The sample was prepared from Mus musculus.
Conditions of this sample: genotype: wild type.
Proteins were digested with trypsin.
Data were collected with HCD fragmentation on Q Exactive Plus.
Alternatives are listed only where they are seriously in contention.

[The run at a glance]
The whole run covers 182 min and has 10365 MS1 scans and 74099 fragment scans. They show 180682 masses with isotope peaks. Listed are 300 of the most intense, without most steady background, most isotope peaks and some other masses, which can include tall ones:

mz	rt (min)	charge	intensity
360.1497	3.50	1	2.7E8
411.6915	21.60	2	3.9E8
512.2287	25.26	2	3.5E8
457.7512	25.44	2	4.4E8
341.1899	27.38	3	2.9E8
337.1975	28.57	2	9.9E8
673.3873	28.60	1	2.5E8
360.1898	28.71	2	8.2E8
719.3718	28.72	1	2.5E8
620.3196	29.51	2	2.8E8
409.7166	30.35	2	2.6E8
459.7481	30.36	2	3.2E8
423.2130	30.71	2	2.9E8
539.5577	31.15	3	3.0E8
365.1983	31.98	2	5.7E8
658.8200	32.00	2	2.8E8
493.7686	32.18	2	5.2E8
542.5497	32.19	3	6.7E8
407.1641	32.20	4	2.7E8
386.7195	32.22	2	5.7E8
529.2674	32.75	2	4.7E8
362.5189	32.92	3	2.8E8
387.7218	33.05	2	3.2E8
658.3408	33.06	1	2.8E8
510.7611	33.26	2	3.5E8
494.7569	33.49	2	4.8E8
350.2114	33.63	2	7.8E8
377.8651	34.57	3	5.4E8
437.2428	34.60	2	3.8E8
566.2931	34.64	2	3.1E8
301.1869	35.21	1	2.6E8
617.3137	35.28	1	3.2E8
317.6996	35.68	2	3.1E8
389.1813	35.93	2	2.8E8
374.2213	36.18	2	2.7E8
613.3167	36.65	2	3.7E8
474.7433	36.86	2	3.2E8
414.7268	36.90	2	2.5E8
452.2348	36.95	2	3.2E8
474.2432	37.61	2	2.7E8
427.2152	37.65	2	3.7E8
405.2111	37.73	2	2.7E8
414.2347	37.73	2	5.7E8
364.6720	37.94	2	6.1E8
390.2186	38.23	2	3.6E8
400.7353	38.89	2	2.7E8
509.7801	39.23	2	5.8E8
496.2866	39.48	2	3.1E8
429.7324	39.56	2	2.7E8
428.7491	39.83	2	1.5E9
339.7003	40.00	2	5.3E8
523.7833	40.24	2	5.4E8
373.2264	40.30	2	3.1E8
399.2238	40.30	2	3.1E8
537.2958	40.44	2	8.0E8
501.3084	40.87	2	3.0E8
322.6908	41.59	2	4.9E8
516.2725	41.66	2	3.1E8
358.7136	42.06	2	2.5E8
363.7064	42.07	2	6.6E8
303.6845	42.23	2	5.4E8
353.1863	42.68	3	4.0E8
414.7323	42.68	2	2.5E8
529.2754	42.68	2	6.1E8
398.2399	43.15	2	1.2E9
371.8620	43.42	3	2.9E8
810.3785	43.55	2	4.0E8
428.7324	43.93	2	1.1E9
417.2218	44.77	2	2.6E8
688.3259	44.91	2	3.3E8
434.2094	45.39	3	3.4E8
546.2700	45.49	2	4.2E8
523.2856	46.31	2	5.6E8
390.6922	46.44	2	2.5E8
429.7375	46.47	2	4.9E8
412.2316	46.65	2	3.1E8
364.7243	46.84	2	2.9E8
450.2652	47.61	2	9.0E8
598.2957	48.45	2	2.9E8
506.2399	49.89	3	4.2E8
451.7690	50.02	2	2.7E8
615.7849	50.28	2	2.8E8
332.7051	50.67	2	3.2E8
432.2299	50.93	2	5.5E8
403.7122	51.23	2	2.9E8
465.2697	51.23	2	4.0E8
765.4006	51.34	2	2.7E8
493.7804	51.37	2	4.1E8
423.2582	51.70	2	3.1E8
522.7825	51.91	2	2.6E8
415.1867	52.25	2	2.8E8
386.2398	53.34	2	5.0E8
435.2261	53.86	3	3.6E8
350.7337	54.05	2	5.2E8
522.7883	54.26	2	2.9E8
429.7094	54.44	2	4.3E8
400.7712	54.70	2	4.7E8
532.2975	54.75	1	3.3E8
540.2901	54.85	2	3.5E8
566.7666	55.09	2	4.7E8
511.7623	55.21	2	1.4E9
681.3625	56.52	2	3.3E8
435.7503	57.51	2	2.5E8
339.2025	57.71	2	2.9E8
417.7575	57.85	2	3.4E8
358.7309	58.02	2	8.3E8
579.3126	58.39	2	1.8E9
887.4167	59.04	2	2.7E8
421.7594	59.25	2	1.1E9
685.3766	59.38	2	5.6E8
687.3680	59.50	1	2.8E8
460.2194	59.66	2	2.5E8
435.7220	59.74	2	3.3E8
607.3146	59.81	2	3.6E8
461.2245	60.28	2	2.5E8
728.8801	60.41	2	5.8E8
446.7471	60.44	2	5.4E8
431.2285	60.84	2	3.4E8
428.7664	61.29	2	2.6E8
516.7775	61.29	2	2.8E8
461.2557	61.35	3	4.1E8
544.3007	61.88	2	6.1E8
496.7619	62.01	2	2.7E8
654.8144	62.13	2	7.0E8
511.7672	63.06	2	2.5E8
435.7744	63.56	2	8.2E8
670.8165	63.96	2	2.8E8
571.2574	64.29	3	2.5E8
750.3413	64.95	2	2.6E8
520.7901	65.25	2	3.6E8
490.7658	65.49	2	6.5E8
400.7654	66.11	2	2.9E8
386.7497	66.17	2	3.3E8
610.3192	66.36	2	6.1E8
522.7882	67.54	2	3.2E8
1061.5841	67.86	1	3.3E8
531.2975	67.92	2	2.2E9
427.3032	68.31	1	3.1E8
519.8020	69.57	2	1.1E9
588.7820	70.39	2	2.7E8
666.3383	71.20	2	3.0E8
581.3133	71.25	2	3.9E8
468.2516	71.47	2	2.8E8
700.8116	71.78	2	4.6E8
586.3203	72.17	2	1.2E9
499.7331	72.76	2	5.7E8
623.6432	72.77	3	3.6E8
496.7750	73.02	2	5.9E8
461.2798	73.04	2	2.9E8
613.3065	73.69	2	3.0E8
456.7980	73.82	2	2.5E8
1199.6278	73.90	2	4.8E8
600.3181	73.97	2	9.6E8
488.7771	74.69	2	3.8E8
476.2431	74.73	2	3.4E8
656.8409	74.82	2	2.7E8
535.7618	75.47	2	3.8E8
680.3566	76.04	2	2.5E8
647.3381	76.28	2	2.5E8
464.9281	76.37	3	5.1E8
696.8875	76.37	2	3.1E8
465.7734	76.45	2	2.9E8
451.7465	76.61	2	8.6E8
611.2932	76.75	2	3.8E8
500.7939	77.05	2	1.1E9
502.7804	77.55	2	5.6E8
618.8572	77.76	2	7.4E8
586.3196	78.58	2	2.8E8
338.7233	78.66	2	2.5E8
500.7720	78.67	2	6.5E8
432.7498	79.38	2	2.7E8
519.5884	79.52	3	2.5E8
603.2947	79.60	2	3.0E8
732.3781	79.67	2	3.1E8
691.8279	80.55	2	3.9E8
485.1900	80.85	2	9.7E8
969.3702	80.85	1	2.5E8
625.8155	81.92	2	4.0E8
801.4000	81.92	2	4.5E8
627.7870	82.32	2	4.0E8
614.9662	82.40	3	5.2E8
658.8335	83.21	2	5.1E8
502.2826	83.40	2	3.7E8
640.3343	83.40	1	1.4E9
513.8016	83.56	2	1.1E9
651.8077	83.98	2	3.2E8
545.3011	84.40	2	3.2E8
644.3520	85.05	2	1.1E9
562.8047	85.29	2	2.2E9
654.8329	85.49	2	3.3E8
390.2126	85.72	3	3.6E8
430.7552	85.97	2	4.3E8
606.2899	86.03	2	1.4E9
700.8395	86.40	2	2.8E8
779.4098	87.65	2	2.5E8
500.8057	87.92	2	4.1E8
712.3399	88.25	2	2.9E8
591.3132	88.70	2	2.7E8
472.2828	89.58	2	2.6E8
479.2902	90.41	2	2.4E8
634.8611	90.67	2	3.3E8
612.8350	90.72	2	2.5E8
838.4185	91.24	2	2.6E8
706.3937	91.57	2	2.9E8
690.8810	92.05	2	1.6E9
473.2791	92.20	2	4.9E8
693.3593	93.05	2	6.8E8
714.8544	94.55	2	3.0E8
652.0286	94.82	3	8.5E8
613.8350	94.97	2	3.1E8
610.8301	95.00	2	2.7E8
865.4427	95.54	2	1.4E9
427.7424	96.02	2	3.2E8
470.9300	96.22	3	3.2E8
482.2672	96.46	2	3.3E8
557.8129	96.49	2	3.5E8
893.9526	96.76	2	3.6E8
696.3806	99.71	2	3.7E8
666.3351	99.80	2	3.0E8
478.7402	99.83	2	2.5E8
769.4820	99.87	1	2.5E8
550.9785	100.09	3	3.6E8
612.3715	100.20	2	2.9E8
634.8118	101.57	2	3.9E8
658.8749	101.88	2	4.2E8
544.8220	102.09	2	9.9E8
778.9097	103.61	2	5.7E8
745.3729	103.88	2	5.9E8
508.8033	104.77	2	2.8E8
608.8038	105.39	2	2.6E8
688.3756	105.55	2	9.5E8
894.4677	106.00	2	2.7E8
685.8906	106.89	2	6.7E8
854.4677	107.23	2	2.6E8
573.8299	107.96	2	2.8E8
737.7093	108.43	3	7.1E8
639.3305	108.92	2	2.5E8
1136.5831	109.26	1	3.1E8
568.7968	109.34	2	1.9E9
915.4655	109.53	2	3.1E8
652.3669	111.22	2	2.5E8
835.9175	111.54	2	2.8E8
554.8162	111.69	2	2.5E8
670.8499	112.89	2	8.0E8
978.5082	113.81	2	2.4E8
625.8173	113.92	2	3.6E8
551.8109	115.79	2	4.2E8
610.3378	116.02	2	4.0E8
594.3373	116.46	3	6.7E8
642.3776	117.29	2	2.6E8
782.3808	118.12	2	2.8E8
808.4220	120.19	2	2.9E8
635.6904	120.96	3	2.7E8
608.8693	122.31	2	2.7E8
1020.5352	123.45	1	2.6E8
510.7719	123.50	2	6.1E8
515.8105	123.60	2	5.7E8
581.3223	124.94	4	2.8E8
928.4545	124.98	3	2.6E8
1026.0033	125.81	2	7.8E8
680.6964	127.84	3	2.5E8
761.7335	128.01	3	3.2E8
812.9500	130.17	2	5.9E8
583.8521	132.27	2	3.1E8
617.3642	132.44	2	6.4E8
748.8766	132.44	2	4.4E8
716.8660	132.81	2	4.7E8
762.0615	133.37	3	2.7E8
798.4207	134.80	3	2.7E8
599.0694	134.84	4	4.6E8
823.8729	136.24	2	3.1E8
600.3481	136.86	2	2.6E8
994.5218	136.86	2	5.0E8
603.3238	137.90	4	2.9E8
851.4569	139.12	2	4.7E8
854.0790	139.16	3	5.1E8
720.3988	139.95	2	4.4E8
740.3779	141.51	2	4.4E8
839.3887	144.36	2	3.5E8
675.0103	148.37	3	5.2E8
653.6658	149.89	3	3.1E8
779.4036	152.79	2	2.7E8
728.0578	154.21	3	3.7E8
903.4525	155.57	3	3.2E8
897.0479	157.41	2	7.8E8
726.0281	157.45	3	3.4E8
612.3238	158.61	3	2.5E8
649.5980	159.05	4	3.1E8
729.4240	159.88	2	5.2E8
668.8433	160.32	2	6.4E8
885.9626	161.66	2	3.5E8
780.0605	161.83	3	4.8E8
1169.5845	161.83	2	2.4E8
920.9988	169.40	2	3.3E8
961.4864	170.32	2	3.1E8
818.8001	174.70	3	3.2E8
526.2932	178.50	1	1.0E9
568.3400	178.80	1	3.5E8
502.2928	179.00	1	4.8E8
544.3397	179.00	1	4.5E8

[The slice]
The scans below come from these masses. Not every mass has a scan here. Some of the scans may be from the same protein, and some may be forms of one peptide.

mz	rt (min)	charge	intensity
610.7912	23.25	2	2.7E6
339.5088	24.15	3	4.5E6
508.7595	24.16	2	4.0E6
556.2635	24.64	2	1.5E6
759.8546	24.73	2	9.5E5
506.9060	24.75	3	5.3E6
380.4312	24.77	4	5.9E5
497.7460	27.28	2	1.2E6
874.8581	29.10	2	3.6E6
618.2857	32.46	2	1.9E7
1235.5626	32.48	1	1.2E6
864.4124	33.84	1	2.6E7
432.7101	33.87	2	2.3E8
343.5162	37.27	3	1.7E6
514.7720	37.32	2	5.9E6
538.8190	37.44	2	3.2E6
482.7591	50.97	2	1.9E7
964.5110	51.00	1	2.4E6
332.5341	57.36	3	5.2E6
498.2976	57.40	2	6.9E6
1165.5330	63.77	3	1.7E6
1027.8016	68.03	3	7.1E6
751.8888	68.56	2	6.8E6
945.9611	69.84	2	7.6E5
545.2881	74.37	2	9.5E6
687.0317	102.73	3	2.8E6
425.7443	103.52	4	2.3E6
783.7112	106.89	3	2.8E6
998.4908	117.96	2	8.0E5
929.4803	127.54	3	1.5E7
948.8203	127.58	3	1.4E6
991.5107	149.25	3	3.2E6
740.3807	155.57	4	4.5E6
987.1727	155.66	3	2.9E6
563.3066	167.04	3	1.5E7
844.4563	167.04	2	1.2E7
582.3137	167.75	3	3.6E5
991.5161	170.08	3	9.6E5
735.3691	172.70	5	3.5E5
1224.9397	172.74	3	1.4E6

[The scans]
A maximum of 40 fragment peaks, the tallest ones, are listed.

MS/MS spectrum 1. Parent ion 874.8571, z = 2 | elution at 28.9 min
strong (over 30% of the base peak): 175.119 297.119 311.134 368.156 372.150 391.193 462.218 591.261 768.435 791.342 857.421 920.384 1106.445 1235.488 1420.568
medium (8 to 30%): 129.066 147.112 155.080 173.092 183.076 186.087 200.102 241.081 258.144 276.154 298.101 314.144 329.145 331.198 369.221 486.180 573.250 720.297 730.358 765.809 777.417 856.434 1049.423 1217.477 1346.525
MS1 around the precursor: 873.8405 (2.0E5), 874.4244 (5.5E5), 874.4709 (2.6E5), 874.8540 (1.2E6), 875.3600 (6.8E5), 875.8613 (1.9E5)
Ranking:
#1 EAQGQEGEEAEEGEEK - 99%
Peak labels:
y1 +K	147.112
y2 +E	276.154
y4 +GE	462.218
y5 +E	591.261
y6 +E	720.297
y7 +A	791.342
y8 +E	920.384
y9 +E	1049.423
y10 +G	1106.445
y11 +E	1235.488
y13 +GQ	1420.568
b3 +EAQ	329.145
y2-18	258.144
y5-18	573.250
y11-18	1217.477
y12-17	1346.525
y14-18^2	765.809
b2-18	183.076
b3-18	311.134
b4-18	368.156
a2	173.092
int. QG	186.087
int. AQ	200.102
int. QGQ	314.144
int. GQEG	372.150

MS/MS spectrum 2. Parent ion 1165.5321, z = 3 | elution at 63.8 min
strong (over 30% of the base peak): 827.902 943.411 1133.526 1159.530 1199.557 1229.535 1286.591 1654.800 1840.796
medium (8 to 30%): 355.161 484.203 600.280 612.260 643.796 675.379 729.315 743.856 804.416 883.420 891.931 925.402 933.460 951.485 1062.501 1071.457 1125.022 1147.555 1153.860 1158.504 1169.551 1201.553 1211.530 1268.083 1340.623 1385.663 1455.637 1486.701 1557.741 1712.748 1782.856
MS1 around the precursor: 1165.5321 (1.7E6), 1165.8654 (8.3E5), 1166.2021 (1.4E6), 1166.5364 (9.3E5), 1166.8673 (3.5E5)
Ranking:
#1 EQRGEEVDQSAPEQEQPATVSHEEEQASTIR - 99%
Peak labels:
y6	675.379
y7 +E	804.416
y8 +E	933.460
y9 +E	1062.501
y10 +H	1199.557
y11 +S	1286.591
y11^2	643.796
y12 +V	1385.663
y13 +T	1486.701
y13^2	743.856
y14 +A	1557.741
y15 +P	1654.800
y15^2	827.902
y16 +Q	1782.856
y16^2	891.931
y20^2	1133.526
b5	600.280
b6 +E	729.315
b8 +VD	943.411
b9 +Q	1071.457
b10 +S	1158.504
b11 +A	1229.535
b13 +PE	1455.637
b15 +QE	1712.748
b16 +Q	1840.796
y16-17^2	883.420
y20-17^2	1125.022
y23-17^2	1268.083
b8-18	925.402
b11-18	1211.530
precursor-18^3	1159.530
int. PEQ	355.161
int. PEQE	484.203
int. PEQEQ	612.260

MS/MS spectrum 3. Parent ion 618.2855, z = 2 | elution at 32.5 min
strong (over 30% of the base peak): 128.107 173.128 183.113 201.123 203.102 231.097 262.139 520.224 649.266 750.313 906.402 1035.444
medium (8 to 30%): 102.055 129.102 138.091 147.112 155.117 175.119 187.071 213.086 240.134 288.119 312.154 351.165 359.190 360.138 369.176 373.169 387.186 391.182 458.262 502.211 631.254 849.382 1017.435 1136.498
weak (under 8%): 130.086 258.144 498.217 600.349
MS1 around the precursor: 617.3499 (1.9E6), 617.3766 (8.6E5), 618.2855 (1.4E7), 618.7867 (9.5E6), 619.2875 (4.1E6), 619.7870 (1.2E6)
Ranking:
#1 VTEGVTEEEDK - 99%
Peak labels:
y1 +K	147.112
y2 +D	262.139
y3 +E	391.182
y4 +E	520.224
y5 +E	649.266
y6 +T	750.313
y7 +V	849.382
y8 +G	906.402
y9 +E	1035.444
y10 +T	1136.498
b2 +VT	201.123
b4 +EG	387.186
y1-18	129.102
y1-17	130.086
y3-18	373.169
y4-18	502.211
y5-18	631.254
y9-18	1017.435
b2-18	183.113
b3-18	312.154
b4-18	369.176
a2	173.128
a4	359.190
int. EG	187.071
int. TE-28	203.102
int. TE-18	213.086
int. TE	231.097
int. GVT-18	240.134
int. GVT	258.144
int. TEG	288.119
int. TEE	360.138
immonium E	102.055

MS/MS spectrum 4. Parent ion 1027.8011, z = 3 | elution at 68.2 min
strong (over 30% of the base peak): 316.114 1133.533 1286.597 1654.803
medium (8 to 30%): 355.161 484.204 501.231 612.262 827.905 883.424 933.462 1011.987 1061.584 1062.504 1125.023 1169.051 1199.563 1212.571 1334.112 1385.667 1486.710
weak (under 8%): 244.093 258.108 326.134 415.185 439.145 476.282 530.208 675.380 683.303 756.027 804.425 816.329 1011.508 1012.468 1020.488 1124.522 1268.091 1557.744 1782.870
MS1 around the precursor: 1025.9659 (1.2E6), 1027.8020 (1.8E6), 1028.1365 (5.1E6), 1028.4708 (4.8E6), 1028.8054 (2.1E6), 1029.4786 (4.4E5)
Against scan 2, this peptide measures about 413.19 Da lighter. Recurring here: that scan's y11, y12, y13, y14, y15, y15^2, y16 and y20^2. Shifted by that mass: that scan's b6 to 316.114 (b3 here), b8 to 530.208 (b5 here), b11 to 816.329 (b8 here).
Ranking:
#1 GEEVDQSAPEQEQPATVSHEEEQASTIR - 99%
Peak labels:
y4	476.282
y6 +QA	675.380
y7 +E	804.425
y8 +E	933.462
y9 +E	1062.504
y10 +H	1199.563
y11 +S	1286.597
y12 +V	1385.667
y13 +T	1486.710
y14 +A	1557.744
y15 +P	1654.803
y15^2	827.905
y16 +Q	1782.870
y18^2 +QE	1020.488
y20^2 +PE	1133.533
y21^2 +A	1169.051
y22^2 +S	1212.571
y24^2 +DQ	1334.112
b3 +GEE	316.114
b4 +V	415.185
b5 +D	530.208
b8 +QSA	816.329
y16-17^2	883.424
y20-18^2	1124.522
y20-17^2	1125.023
y23-17^2	1268.091
int. DQ	244.093
int. EQ	258.108
int. PEQ	355.161
int. PEQE	484.204
int. PEQEQ	612.262

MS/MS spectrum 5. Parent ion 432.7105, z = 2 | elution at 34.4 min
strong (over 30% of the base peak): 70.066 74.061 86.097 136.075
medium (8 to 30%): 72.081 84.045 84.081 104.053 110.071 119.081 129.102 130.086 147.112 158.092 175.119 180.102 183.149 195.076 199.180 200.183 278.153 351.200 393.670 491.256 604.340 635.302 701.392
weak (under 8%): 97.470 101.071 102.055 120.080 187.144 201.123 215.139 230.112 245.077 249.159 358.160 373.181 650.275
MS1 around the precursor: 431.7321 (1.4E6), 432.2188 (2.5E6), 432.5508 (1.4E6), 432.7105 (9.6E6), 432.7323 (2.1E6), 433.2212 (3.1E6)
Ranking:
#1 TQDELMK - 95%
Peak labels:
y1 +K	147.112
y2 +M	278.153
y5 +DEL	635.302
b2 +TQ	230.112
y1-18	129.102
y1-17	130.086
y6-18^2	373.181
a1	74.061
int. DEL	358.160
immonium E-18	84.045
immonium K-17	84.081
immonium L/I	86.097
immonium Q	101.071
immonium E	102.055
immonium M	104.053

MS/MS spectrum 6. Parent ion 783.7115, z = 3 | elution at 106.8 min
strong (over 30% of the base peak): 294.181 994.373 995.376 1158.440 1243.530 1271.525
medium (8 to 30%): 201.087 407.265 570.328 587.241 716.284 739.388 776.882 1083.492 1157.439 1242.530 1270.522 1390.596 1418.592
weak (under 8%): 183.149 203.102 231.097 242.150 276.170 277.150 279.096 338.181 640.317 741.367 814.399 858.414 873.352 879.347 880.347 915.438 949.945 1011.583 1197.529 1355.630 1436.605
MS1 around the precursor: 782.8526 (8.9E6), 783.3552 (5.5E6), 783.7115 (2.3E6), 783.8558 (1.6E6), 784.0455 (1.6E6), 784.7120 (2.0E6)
Ranking:
#1 IQFHNVKPEC[+57.0215]LDAYNSLTEA - 90%
Peak labels:
b2 +IQ	242.150
b5 +FHN	640.317
b6 +V	739.388
b12^2	741.367
b13^2 +A	776.882
b14^2 +Y	858.414
b15^2 +N	915.438
y2-18	201.087
b16-18^2	949.945

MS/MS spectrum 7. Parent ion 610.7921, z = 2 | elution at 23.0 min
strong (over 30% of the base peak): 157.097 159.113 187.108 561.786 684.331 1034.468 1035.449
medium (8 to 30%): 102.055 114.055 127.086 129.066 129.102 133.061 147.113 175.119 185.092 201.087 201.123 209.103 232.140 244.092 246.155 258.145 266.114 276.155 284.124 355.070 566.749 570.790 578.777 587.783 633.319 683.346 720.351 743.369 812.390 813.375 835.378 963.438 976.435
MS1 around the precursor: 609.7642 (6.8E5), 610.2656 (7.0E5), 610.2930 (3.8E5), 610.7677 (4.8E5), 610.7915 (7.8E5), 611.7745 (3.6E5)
Ranking:
#1 SVAGADSPQSSSK - 99%
Peak labels:
y1 +K	147.113
y6	633.319
y7 +S	720.351
y8 +D	835.378
y10 +GA	963.438
y11 +A	1034.468
b2 +SV	187.108
b3 +A	258.145
b9	813.375
y1-18	129.102
a2	159.113
int. AG	129.066
int. SP-28	157.097
int. SP	185.092
int. GAD	244.092

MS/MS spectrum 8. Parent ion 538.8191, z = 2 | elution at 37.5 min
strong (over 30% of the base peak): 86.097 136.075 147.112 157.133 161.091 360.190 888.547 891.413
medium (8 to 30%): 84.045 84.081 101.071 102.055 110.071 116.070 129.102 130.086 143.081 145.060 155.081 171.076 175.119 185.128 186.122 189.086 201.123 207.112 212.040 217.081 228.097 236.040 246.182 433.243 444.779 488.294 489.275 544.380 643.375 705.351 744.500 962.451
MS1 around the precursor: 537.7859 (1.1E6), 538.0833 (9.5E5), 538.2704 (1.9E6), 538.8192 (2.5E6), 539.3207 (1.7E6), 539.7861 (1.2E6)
Ranking:
#1 TSGSSIK[+57.0215]IVK - 75%
Peak labels:
y1 +K	147.112
y2 +V	246.182
y4 +K[+57.0215]I	544.380
y6 +SI	744.500
y8 +GS	888.547
y8^2	444.779
y9^2 +S	488.294
b2 +TS	189.086
y1-18	129.102
y1-17	130.086
b2-18	171.076
b3-18	228.097
a2	161.091
immonium K-17	84.081
immonium L/I	86.097

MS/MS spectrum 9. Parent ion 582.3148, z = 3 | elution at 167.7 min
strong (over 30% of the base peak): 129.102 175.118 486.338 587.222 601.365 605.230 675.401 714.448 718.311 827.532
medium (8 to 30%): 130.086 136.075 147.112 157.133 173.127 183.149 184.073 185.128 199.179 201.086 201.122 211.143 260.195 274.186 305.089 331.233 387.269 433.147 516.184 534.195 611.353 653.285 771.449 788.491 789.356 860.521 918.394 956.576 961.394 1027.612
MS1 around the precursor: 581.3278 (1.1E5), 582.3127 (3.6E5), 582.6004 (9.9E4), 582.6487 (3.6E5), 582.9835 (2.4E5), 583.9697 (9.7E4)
Ranking:
#1 [+57.0215]-SC[+57.0215]QTALAEILDVLVR - 90%
Peak labels:
y1 +R	175.118
y2 +V	274.186
y3 +L	387.269
y4 +V	486.338
y5 +D	601.365
y6 +L	714.448
y7 +I	827.532
y8 +E	956.576
y9 +A	1027.612
b2 +[+57.0215]-SC[+57.0215]	305.089
b3 +Q	433.147
b4 +T	534.195
b5 +A	605.230
b6 +L	718.311
b7 +A	789.356
b8 +E	918.394
b4-18	516.184
b5-18	587.222
int. AL-28	157.133
int. AL	185.128
int. AE	201.086

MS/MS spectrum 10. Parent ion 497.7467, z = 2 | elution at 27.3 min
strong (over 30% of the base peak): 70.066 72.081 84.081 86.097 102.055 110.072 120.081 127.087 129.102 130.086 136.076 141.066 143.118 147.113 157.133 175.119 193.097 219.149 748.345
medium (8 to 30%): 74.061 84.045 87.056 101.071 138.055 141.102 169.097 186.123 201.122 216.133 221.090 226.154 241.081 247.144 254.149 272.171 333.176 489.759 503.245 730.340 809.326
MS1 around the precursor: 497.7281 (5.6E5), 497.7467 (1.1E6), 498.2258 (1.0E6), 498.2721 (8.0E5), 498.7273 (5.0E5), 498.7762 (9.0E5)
Ranking:
#1 FVEEQNTK - 90%
Peak labels:
y1 +K	147.113
y6	748.345
b2 +FV	247.144
y1-18	129.102
y1-17	130.086
y6-18	730.340
a2	219.149
immonium V	72.081
immonium T	74.061
immonium E-18	84.045
immonium K-17	84.081
immonium N	87.056
immonium Q	101.071
immonium E	102.055
immonium F	120.081

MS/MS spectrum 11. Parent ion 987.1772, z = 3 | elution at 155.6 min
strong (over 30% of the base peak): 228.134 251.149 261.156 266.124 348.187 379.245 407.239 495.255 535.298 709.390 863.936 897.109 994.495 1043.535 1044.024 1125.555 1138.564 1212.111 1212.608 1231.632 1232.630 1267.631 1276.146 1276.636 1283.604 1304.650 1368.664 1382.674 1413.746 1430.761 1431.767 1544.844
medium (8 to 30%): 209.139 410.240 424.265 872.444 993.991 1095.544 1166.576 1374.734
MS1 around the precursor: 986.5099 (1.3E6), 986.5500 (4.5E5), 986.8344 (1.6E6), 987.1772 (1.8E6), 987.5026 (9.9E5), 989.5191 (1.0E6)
Ranking:
#1 GVLHQFSGTETNRIWPYVYTLFSNK at M+2 - 90%
Peak labels:
y2 +NK	261.156
y3 +S	348.187
y4 +F	495.255
y6 +TL	709.390
y7 +Y	872.444
y10 +PYV	1231.632
y19^2	1138.564
y20^2 +F	1212.111
y21^2 +Q	1276.146
b4	407.239
b5 +Q	535.298
b15^2	863.936
b17^2 +PY	993.991
b18^2 +V	1043.535
y21-17^2	1267.631
b20-18^2	1166.576
a4	379.245
int. LH	251.149
int. HQ	266.124
b17^2 isotope	994.495
y20^2 isotope	1212.608
y10 isotope	1232.630

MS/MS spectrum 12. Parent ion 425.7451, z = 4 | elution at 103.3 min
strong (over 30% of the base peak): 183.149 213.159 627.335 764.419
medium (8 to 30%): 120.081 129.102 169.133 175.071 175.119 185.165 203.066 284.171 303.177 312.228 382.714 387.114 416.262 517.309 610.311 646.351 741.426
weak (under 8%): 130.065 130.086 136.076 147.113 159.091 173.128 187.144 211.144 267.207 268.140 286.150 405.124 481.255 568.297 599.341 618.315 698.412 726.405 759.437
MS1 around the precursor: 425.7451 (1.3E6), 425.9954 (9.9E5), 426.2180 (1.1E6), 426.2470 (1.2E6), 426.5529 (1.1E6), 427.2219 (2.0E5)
Ranking:
#1 QRVWGVPIPVFHHK - 99%
Peak labels:
y1 +K	147.113
y2 +H	284.171
y4 +FH	568.297
y6 +PV	764.419
y6^2	382.714
b5	627.335
b6 +V	726.405
y1-18	129.102
y1-17	130.086
b2-17	268.140
b5-17	610.311
a5	599.341
a6	698.412
int. PVFH	481.255
int. PVFHH	618.315
immonium F	120.081
immonium W	159.091
Apparently also in the isolation window: DSDSILETLQR, charge 3, m/z 426.22; its peaks: y1 175.119, b2 203.066, y2 303.177, b4 405.124, y3 416.262, y4 517.309, y5 646.351, y6 759.437

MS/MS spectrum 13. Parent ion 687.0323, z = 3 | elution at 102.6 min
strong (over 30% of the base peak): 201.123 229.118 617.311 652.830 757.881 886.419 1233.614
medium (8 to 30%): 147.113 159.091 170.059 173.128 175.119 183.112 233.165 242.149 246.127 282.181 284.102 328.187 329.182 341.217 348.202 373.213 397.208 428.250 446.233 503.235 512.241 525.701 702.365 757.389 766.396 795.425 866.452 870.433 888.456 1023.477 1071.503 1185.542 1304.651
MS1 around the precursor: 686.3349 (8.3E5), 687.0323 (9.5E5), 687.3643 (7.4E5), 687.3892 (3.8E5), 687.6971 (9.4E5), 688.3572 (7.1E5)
Ranking:
#1 DIVSLQVAPLHPC[+57.0215]QQPTR - 99%
Peak labels:
y1 +R	175.119
y7	886.419
y8 +H	1023.477
y8^2	512.241
y10 +PL	1233.614
y10^2	617.311
y11 +A	1304.651
y11^2	652.830
y12^2 +V	702.365
y13^2 +Q	766.396
y15^2 +SL	866.452
b2 +DI	229.118
b3 +V	328.187
y8-18^2	503.235
y13-18^2	757.389
y13-17^2	757.881
b4-18	397.208
a2	201.123
int. LQ	242.149
int. APL	282.181
int. SLQ	329.182
int. LQV	341.217
int. PLH	348.202
int. VSLQ	428.250

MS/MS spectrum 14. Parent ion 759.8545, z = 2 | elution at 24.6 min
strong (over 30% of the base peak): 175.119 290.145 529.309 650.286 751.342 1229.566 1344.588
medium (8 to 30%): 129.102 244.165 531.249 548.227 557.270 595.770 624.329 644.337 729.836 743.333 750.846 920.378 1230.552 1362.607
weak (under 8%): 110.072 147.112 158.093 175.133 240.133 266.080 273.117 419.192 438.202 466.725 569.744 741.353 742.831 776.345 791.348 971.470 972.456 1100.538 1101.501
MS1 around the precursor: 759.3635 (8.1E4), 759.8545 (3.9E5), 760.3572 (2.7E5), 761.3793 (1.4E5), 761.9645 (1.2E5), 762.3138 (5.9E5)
Ranking:
#1 KAEEERVEEEDR - 99%
Peak labels:
y1 +R	175.119
y2 +D	290.145
y3 +E	419.192
y4 +E	548.227
y6 +VE	776.345
y7^2 +R	466.725
y8^2 +E	531.249
y9^2 +E	595.770
b8	971.470
b9 +E	1100.538
b10 +E	1229.566
b11 +D	1344.588
y1-17	158.093
y2-17	273.117
precursor-18^2	750.846
precursor-17^2	751.342

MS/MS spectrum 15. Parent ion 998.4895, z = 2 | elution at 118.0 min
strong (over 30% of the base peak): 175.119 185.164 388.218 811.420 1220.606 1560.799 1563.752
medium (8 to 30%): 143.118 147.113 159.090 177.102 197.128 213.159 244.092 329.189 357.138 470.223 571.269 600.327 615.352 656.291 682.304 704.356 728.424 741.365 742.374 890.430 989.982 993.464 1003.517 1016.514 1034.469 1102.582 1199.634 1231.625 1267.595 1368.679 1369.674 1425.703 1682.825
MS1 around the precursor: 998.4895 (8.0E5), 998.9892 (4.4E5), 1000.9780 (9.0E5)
Ranking:
#1 SATDPVGHEVIWALGAGC[+57.0215]R - 99%
Peak labels:
y1 +R	175.119
y7	704.356
y8 +W	890.430
y9 +I	1003.517
y10 +V	1102.582
y11 +E	1231.625
y12 +H	1368.679
y13 +G	1425.703
y15^2 +PV	811.420
b6	571.269
b10	993.464
b4-18	357.138
precursor-17^2	989.982
immonium W	159.090
y12 isotope	1369.674

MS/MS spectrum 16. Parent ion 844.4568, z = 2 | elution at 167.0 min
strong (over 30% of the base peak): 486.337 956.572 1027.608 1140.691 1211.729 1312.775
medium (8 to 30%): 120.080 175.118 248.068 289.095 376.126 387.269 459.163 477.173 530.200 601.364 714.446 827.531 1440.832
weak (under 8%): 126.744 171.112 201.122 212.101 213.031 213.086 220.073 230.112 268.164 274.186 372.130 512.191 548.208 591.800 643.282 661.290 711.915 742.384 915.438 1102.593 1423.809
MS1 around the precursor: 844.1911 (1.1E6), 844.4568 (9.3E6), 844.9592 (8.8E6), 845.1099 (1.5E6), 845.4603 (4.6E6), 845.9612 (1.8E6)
Relative to scan 9, the neutral mass is about 57.02 Da lighter. Recurring here: that scan's y2, y3, y4, y5, y6, y7, y8 and y9. Shifted by that mass: that scan's b2 to 248.068, b3 to 376.126, b4 to 477.173, b5 to 548.208, b6 to 661.290.
Ranking:
#1 SC[+57.0215]QTALAEILDVLVR - 99%
Peak labels:
y1 +R	175.118
y2 +V	274.186
y3 +L	387.269
y4 +V	486.337
y5 +D	601.364
y6 +L	714.446
y7 +I	827.531
y8 +E	956.572
y9 +A	1027.608
y10 +L	1140.691
y11 +A	1211.729
y12 +T	1312.775
y13 +Q	1440.832
b2 +SC[+57.0215]	248.068
b3 +Q	376.126
b4 +T	477.173
b5 +A	548.208
b6 +L	661.290
y13-17	1423.809
y13-18^2	711.915
b4-18	459.163
b5-18	530.200
b6-18	643.282
a2	220.073
int. QT-18	212.101
int. QT	230.112
int. C[+57.0215]Q	289.095

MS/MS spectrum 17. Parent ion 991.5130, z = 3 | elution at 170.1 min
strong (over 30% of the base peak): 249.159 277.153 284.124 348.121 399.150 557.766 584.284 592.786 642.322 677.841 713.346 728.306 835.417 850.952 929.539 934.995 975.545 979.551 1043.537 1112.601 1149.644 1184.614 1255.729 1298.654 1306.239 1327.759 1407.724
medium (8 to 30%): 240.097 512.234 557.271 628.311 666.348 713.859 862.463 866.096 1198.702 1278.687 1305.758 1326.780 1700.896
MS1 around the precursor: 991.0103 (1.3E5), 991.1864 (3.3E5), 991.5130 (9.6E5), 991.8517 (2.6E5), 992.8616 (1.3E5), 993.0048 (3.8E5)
Ranking:
#1 GPGAAAVAAAGSFWGPARLPSRLGC[+57.0215]LGM[+15.9949]TR at M+1 - 45%
Peak labels:
y15	1700.896
y15^2	850.952
b9	666.348

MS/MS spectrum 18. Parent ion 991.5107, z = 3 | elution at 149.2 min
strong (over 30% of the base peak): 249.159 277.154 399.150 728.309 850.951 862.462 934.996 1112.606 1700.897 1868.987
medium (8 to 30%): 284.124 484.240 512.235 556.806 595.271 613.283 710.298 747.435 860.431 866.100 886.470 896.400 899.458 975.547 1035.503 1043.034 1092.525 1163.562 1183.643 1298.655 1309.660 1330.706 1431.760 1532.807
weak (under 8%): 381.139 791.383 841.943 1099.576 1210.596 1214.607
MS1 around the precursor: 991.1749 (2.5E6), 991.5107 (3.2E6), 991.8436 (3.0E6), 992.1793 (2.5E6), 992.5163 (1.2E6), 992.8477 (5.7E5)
Ranking:
#1 GPGAAAVAAAGSFWGPARLPSRLGC[+57.0215]LGM[+15.9949]TR at M+1 - 60%
Peak labels:
y13	1532.807
y15 +PA	1700.897
y15^2	850.951
y25^2	1309.660
y15-18^2	841.943

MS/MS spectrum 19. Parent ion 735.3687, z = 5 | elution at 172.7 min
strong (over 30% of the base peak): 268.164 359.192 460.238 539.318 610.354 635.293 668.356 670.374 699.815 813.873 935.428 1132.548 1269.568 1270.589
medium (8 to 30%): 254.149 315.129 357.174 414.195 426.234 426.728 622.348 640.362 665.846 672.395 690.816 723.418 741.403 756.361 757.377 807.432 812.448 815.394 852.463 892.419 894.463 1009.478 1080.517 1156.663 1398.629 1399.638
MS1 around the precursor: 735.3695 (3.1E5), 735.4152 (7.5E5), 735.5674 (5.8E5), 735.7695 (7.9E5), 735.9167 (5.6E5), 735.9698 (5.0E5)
Ranking:
#1 IAPVASALETTFDVVAAFSGVDLEGGTC[+57.0215]SHPLTPDK - 90%
Peak labels:
y3 +PDK	359.192
y4 +T	460.238
y6 +PL	670.374
y7 +H	807.432
y8 +S	894.463
y12	1269.568
y12^2	635.293
y13 +E	1398.629
y13^2	699.815
y14^2 +L	756.361
y15^2 +D	813.873
y18^2 +SGV	935.428
b6	539.318
b7 +A	610.354
y13-18^2	690.816
int. APV	268.164
int. LEGG	357.174
int. PVASA	426.234
y13 isotope	1399.638

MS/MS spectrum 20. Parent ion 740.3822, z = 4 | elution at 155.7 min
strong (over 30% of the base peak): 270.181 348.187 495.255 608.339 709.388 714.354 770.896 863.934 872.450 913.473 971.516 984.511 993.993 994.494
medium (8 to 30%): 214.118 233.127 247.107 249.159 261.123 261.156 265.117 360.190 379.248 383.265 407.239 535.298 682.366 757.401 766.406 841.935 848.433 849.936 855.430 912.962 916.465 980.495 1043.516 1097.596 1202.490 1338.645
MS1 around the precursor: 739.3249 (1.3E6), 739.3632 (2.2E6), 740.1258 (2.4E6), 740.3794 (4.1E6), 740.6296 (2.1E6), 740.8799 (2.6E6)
Ranking:
#1 GVLHQFSGTETNRIWPYVYTLFSNK at M+1 - 99%
Peak labels:
y2 +NK	261.156
y3 +S	348.187
y4 +F	495.255
y5 +L	608.339
y6 +T	709.388
y7 +Y	872.450
y8 +V	971.516
b3 +GVL	270.181
b4 +H	407.239
b5 +Q	535.298
b6 +F	682.366
b13^2	714.354
b14^2 +I	770.896
b15^2 +W	863.934
b17^2 +PY	993.993
y7-17	855.430
int. PY-28	233.127
int. YT-18	247.107
int. PY	261.123
int. YT	265.117
int. PYV	360.190
b17^2 isotope	994.494

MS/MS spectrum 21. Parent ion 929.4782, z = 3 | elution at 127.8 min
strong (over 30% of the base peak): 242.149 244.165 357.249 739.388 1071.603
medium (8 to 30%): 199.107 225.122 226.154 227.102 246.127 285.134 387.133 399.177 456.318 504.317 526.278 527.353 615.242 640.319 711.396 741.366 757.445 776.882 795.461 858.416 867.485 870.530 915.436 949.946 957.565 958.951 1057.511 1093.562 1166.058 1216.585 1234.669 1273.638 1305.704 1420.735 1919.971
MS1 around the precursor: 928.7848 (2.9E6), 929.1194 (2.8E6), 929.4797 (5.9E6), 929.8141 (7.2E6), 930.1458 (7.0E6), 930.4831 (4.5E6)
Compared with scan 6, this peptide measures about 437.30 Da heavier. Shared peaks include that scan's b2, b5, b6, b12^2, b13^2, b14^2 and b15^2.
Ranking:
#1 IQFHNVKPEC[+57.0215]LDAYNSLTEAVLPK - 99%
Peak labels:
y2 +PK	244.165
y3 +L	357.249
y4 +V	456.318
y5 +A	527.353
y7 +TE	757.445
y8 +L	870.530
y9 +S	957.565
y10 +N	1071.603
y11 +Y	1234.669
y12 +A	1305.704
y13 +D	1420.735
b2 +IQ	242.149
b4 +FH	526.278
b5 +N	640.319
b6 +V	739.388
b7 +K	867.485
b12^2	741.366
b13^2 +A	776.882
b14^2 +Y	858.416
b15^2 +N	915.436
b16^2 +S	958.951
b20^2	1166.058
y2-18	226.154
b2-17	225.122
b16-18^2	949.946
b18-17^2	1057.511
a6	711.396
int. PE-28	199.107
int. PE	227.102
int. FH	285.134
int. PEC[+57.0215]	387.133
int. FHN	399.177
int. PEC[+57.0215]LD	615.242

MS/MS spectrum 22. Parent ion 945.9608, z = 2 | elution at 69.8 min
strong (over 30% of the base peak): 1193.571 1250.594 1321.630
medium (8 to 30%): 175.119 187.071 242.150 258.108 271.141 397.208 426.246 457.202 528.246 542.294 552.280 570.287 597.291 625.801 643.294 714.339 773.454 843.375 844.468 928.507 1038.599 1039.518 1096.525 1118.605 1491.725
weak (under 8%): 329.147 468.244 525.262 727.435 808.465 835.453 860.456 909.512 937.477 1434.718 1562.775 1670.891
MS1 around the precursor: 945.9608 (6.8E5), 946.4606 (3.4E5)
Ranking:
#1 GEAAAGIAGPGPVEAGC[+57.0215]PGPR - 99%
Peak labels:
y1 +R	175.119
y4 +PGP	426.246
y6 +GC[+57.0215]	643.294
y7 +A	714.339
y8 +E	843.375
y11 +GPV	1096.525
y12 +P	1193.571
y12^2	597.291
y13 +G	1250.594
y13^2	625.801
y14 +A	1321.630
y15 +I	1434.718
y16 +G	1491.725
y17 +A	1562.775
b2 +GE	187.071
b3 +A	258.108
b4 +A	329.147
b6 +AG	457.202
b7 +I	570.287
b7-18	552.280
a7	542.294
int. AGI	242.150
int. AAAG	271.141
int. PVEA	397.208

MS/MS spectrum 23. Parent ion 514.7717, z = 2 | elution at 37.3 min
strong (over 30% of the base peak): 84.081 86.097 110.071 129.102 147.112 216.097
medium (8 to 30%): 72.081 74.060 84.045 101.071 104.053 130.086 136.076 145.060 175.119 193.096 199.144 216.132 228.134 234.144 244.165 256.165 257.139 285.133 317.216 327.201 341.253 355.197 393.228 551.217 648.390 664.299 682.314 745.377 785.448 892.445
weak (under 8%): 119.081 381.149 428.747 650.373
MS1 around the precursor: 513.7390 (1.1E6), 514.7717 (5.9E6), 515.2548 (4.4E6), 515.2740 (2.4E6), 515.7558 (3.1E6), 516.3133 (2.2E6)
Ranking:
#1 [+57.0215]-DAHSTLLSK - 85%
#2 D[+57.0215]AHSTLLSK - 5%
These differ only in where the modification sits.
Peak labels (top candidate):
y1 +K	147.112
y2 +S	234.144
y6	648.390
y7 +H	785.448
y7^2	393.228
y8^2 +A	428.747
b3 +[+57.0215]-DAH	381.149
b6 +STL	682.314
y1-18	129.102
y1-17	130.086
y2-18	216.132
b5-18	551.217
b6-18	664.299
a1	145.060
a2	216.097
immonium T	74.060
immonium K-17	84.081
immonium L/I	86.097
immonium H	110.071

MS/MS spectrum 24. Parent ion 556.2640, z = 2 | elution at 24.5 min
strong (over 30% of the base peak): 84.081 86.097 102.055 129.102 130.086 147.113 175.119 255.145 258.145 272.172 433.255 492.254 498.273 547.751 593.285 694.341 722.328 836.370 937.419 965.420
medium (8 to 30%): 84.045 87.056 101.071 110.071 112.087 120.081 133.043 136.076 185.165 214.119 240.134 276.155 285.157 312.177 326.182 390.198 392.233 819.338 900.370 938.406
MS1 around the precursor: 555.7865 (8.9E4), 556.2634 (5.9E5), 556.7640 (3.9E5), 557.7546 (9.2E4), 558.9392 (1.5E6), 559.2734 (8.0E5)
Ranking:
#1 RLYC[+57.0215]ENEK - 99%
Peak labels:
y1 +K	147.113
y2 +E	276.155
y3 +N	390.198
b3 +RLY	433.255
b4 +C[+57.0215]	593.285
b5 +E	722.328
b6 +N	836.370
b7 +E	965.420
y1-18	129.102
y1-17	130.086
y2-18	258.145
b6-17	819.338
a7	937.419
precursor-17^2	547.751
immonium E-18	84.045
immonium K-17	84.081
immonium L/I	86.097
immonium N	87.056
immonium E	102.055
immonium R-17	112.087
immonium C(cam)	133.043
immonium Y	136.076

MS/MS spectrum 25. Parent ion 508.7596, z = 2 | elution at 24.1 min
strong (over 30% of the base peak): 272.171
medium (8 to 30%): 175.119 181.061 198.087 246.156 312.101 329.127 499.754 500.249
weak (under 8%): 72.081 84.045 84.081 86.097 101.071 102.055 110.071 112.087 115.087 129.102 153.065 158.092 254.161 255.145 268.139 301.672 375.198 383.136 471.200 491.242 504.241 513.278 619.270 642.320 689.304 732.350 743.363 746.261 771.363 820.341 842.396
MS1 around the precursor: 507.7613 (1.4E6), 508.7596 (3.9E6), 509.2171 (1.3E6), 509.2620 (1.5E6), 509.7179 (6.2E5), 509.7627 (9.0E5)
Ranking:
#1 QRLDEEAR - 99%
Peak labels:
y1 +R	175.119
y2 +A	246.156
y3 +E	375.198
y4 +E	504.241
y5 +D	619.270
y6 +L	732.350
b4	513.278
b5 +E	642.320
b6 +E	771.363
b7 +A	842.396
y1-17	158.092
b2-17	268.139
a1	101.071
a6	743.363
precursor-18^2	499.754
precursor-17^2	500.249
immonium E-18	84.045
immonium L/I	86.097
immonium E	102.055
immonium R-17	112.087

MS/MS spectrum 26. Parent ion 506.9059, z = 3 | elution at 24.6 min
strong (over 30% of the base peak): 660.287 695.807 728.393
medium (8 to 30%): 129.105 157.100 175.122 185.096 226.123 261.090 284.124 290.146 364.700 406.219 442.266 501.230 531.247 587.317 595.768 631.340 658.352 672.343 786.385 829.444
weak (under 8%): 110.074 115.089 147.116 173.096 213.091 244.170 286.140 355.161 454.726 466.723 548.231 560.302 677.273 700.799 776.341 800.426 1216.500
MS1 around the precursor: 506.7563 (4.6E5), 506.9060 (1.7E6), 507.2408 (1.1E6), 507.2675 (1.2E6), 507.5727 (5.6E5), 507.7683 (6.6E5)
Same neutral mass as scan 14, at another charge and at about the same time. The peaks in common include scan 14's y2, y4, y6, y7^2, y8^2 and y9^2.
Ranking:
#1 KAEEERVEEEDR - 99%
Peak labels:
y2 +DR	290.146
y4 +EE	548.231
y5 +E	677.273
y6 +V	776.341
y7^2 +R	466.723
y8^2 +E	531.247
y9^2 +E	595.768
y10^2 +E	660.287
y11^2 +A	695.807
precursor-17^3	501.230

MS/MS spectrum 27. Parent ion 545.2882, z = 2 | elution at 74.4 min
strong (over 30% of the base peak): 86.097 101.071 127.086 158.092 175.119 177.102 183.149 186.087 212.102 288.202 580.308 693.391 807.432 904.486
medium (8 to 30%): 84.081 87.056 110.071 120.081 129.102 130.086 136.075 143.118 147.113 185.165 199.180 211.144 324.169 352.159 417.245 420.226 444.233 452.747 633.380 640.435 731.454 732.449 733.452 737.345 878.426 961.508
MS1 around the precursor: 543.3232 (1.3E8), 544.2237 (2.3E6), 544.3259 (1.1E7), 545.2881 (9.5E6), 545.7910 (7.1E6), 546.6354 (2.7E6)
Ranking:
#1 [+57.0215]-AGPNIYELR - 85%
Peak labels:
y1 +R	175.119
y2 +L	288.202
y3 +E	417.245
y4 +Y	580.308
y5 +I	693.391
y6 +N	807.432
y7 +P	904.486
y7^2	452.747
y8 +G	961.508
b2 +[+57.0215]-AG	186.087
y7-17^2	444.233
a1	101.071
a2	158.092
int. PN	212.102
immonium L/I	86.097
immonium N	87.056
immonium Y	136.075

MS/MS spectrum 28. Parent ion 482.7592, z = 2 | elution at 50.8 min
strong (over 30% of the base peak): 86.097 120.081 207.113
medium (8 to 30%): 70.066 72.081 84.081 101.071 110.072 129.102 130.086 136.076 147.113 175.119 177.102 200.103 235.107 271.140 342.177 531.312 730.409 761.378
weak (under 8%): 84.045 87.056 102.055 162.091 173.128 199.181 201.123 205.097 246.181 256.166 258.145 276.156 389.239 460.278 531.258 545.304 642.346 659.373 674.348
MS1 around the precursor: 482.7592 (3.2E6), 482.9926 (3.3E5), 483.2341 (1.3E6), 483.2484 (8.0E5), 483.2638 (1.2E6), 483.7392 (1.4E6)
Ranking:
#1 SFAQAAIEK - 99%
Peak labels:
y1 +K	147.113
y2 +E	276.156
y3 +I	389.239
y4 +A	460.278
y5 +A	531.312
y6 +Q	659.373
y7 +A	730.409
b2 +SF	235.107
y1-18	129.102
y1-17	130.086
y2-18	258.145
y6-17	642.346
a2	207.113
int. AQ	200.103
int. AAI	256.166
int. AQA	271.140
int. AQAA	342.177
immonium E-18	84.045
immonium K-17	84.081
immonium L/I	86.097
immonium Q	101.071
immonium E	102.055
immonium F	120.081

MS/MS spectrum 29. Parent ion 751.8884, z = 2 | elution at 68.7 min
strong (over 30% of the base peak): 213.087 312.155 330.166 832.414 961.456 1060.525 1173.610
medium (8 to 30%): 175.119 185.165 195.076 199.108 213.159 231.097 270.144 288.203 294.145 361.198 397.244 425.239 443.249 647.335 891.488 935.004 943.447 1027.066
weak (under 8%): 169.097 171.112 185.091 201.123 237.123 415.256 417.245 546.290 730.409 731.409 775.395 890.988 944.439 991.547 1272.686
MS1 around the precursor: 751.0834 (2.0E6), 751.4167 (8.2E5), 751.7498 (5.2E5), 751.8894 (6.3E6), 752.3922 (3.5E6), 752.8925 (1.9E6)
Ranking:
#1 ETVIVEGQTEEIR - 99%
Peak labels:
y1 +R	175.119
y2 +I	288.203
y3 +E	417.245
y4 +E	546.290
y5 +T	647.335
y6 +Q	775.395
y7 +G	832.414
y8 +E	961.456
y9 +V	1060.525
y10 +I	1173.610
y11 +V	1272.686
b2 +ET	231.097
b3 +V	330.166
b4 +I	443.249
y8-18	943.447
y8-17	944.439
b2-18	213.087
b3-18	312.155
b4-18	425.239
a4	415.256
int. VI-28	185.165
int. TV	201.123
int. VI	213.159

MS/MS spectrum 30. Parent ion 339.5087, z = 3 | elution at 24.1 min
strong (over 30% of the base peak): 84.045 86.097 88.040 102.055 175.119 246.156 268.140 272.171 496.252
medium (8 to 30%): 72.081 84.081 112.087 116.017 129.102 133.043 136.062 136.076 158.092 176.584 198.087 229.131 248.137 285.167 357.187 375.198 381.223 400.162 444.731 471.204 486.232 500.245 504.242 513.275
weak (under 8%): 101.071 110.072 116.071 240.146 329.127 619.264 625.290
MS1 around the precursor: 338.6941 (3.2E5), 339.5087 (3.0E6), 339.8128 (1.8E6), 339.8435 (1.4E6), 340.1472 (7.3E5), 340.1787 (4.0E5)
The same neutral mass as scan 25, at another charge and at about the same time. The peaks in common include that scan's b4, y1, y2, y3, y4 and y5.
Ranking:
#1 QRLDEEAR - 99%
Peak labels:
y1 +R	175.119
y2 +A	246.156
y3 +E	375.198
y4 +E	504.242
y5 +D	619.264
y7^2 +RL	444.731
b2 +QR	285.167
b4 +LD	513.275
y1-17	158.092
y2-17	229.131
y3-18	357.187
y4-18	486.232
b2-17	268.140
b3-17	381.223
b4-17	496.252
b4-18^2	248.137
b5-17	625.290
a1	101.071
immonium E-18	84.045
immonium L/I	86.097
immonium D	88.040
immonium E	102.055
immonium R-17	112.087

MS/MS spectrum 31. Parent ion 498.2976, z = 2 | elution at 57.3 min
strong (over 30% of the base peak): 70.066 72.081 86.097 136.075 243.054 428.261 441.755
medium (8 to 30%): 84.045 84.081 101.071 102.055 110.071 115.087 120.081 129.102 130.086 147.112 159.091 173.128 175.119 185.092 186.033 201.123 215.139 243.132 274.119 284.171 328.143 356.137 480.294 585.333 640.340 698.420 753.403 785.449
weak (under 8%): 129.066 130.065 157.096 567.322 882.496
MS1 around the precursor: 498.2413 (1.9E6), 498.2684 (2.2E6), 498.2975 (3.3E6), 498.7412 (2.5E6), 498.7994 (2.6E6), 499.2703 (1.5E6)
Ranking:
#1 IPSISTHIK - 99%
Peak labels:
y1 +K	147.112
y5	585.333
y6 +I	698.420
y7 +S	785.449
y8 +P	882.496
y8^2	441.755
y1-18	129.102
y1-17	130.086
y4-18	480.294
y5-18	567.322
int. PS-28	157.096
int. SI-28	173.128
int. PS	185.092
int. SI	201.123
immonium P	70.066
immonium K-17	84.081
immonium L/I	86.097
immonium H	110.071

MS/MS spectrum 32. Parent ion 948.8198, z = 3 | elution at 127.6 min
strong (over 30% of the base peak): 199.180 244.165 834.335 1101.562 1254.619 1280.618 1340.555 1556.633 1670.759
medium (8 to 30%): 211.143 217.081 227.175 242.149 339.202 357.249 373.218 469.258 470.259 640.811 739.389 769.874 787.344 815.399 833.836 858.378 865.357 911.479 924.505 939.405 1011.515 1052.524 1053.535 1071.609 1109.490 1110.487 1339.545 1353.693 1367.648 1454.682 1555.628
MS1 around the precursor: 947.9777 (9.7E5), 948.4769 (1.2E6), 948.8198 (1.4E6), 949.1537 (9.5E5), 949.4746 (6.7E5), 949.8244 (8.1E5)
Ranking:
#1 IQFHNVK[+58.0055]PEC[+57.0215]LDAYNSLTEAVLPK - 35%
Peak labels:
y2 +PK	244.165
y3 +L	357.249
y10	1071.609
y18^2	1053.535
b2 +IQ	242.149
b6	739.389

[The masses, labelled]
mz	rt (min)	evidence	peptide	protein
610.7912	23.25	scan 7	SVAGADSPQSSSK	Iars2
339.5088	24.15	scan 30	QRLDEEAR	Nefh
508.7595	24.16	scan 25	QRLDEEAR	Nefh
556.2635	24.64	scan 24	RLYC[+57.0215]ENEK	Iars2
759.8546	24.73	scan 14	KAEEERVEEEDR	Epb41l3
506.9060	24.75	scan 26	KAEEERVEEEDR	Epb41l3
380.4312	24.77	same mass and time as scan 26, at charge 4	KAEEERVEEEDR	Epb41l3
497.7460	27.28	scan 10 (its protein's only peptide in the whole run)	FVEEQNTK	Syap1 (rests on one peptide)
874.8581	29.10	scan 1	EAQGQEGEEAEEGEEK	Nefh
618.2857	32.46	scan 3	VTEGVTEEEDK	Nefh
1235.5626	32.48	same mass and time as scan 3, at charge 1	VTEGVTEEEDK	Nefh
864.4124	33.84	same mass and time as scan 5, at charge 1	TQDELMK	Epb41l3
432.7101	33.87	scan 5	TQDELMK	Epb41l3
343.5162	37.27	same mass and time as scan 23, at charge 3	[+57.0215]-DAHSTLLSK (site uncertain)	Nipsnap1
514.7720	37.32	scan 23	[+57.0215]-DAHSTLLSK (site uncertain)	Nipsnap1
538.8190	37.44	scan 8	TSGSSIK[+57.0215]IVK (uncertain)	Atp5f1e, if the peptide is right
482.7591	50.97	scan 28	SFAQAAIEK	Iars2
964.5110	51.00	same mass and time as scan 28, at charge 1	SFAQAAIEK	Iars2
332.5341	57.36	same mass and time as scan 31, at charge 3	IPSISTHIK	Nefh
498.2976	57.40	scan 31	IPSISTHIK	Nefh
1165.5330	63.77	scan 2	EQRGEEVDQSAPEQEQPATVSHEEEQASTIR	Epb41l3
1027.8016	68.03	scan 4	GEEVDQSAPEQEQPATVSHEEEQASTIR	Epb41l3
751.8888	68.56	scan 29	ETVIVEGQTEEIR	Nefh
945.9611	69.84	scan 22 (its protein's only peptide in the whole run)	GEAAAGIAGPGPVEAGC[+57.0215]PGPR	Xkr7 (rests on one peptide)
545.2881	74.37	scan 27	[+57.0215]-AGPNIYELR	Nipsnap1
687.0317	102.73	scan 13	DIVSLQVAPLHPC[+57.0215]QQPTR	Fbxo41
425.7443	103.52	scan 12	QRVWGVPIPVFHHK	Iars2
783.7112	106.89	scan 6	IQFHNVKPEC[+57.0215]LDAYNSLTEA	Nipsnap1
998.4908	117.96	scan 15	SATDPVGHEVIWALGAGC[+57.0215]R	Fbxo41
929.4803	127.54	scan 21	IQFHNVKPEC[+57.0215]LDAYNSLTEAVLPK	Nipsnap1
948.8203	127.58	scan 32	IQFHNVK[+58.0055]PEC[+57.0215]LDAYNSLTEAVLPK (only a guess)	Nipsnap1, if the peptide is right
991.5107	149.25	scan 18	GPGAAAVAAAGSFWGPARLPSRLGC[+57.0215]LGM[+15.9949]TR at M+1 (uncertain)	Iars2, if the peptide is right
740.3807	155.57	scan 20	GVLHQFSGTETNRIWPYVYTLFSNK at M+1	Ak4
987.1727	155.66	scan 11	GVLHQFSGTETNRIWPYVYTLFSNK at M+2	Ak4
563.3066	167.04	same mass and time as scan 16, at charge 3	SC[+57.0215]QTALAEILDVLVR	Iars2
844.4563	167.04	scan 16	SC[+57.0215]QTALAEILDVLVR	Iars2
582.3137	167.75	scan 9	[+57.0215]-SC[+57.0215]QTALAEILDVLVR	Iars2
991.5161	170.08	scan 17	GPGAAAVAAAGSFWGPARLPSRLGC[+57.0215]LGM[+15.9949]TR at M+1 (only a guess)	Iars2, if the peptide is right
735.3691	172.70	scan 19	IAPVASALETTFDVVAAFSGVDLEGGTC[+57.0215]SHPLTPDK	Iars2
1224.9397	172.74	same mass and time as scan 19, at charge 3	IAPVASALETTFDVVAAFSGVDLEGGTC[+57.0215]SHPLTPDK	Iars2

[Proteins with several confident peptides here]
- Scans 1, 3, 25, 29, 30 and 31: 5 peptides of Neurofilament heavy polypeptide (Nefh, P19246). These scans cover residues 181-188, 427-435 and 451-490 of its 1090 residues.
- Scans 2, 4, 5, 14 and 26: 4 peptides of Band 4.1-like protein 3 (Epb41l3, Q9WV92). These scans cover residues 499-510, 563-569 and 747-777 of its 929 residues.
- Scans 6, 21, 23 and 27: 4 peptides of Protein NipSnap homolog 1 (Nipsnap1, O55125). These scans cover residues 57-65, 74-97 and 180-188 of its 284 residues. Scan 32 may belong here too.
- Scans 7, 9, 12, 16, 19, 24 and 28: 6 peptides of Isoleucine--tRNA ligase, mitochondrial (Iars2, Q8BIJ6). These scans cover residues 44-56, 186-194, 337-372, 525-538, 805-812 and 818-832 of its 1012 residues. Scans 17 and 18 may belong here too.
- Scans 13 and 15: 2 peptides of F-box only protein 41 (Fbxo41, Q6NS60). These scans cover residues 691-727 of its 873 residues.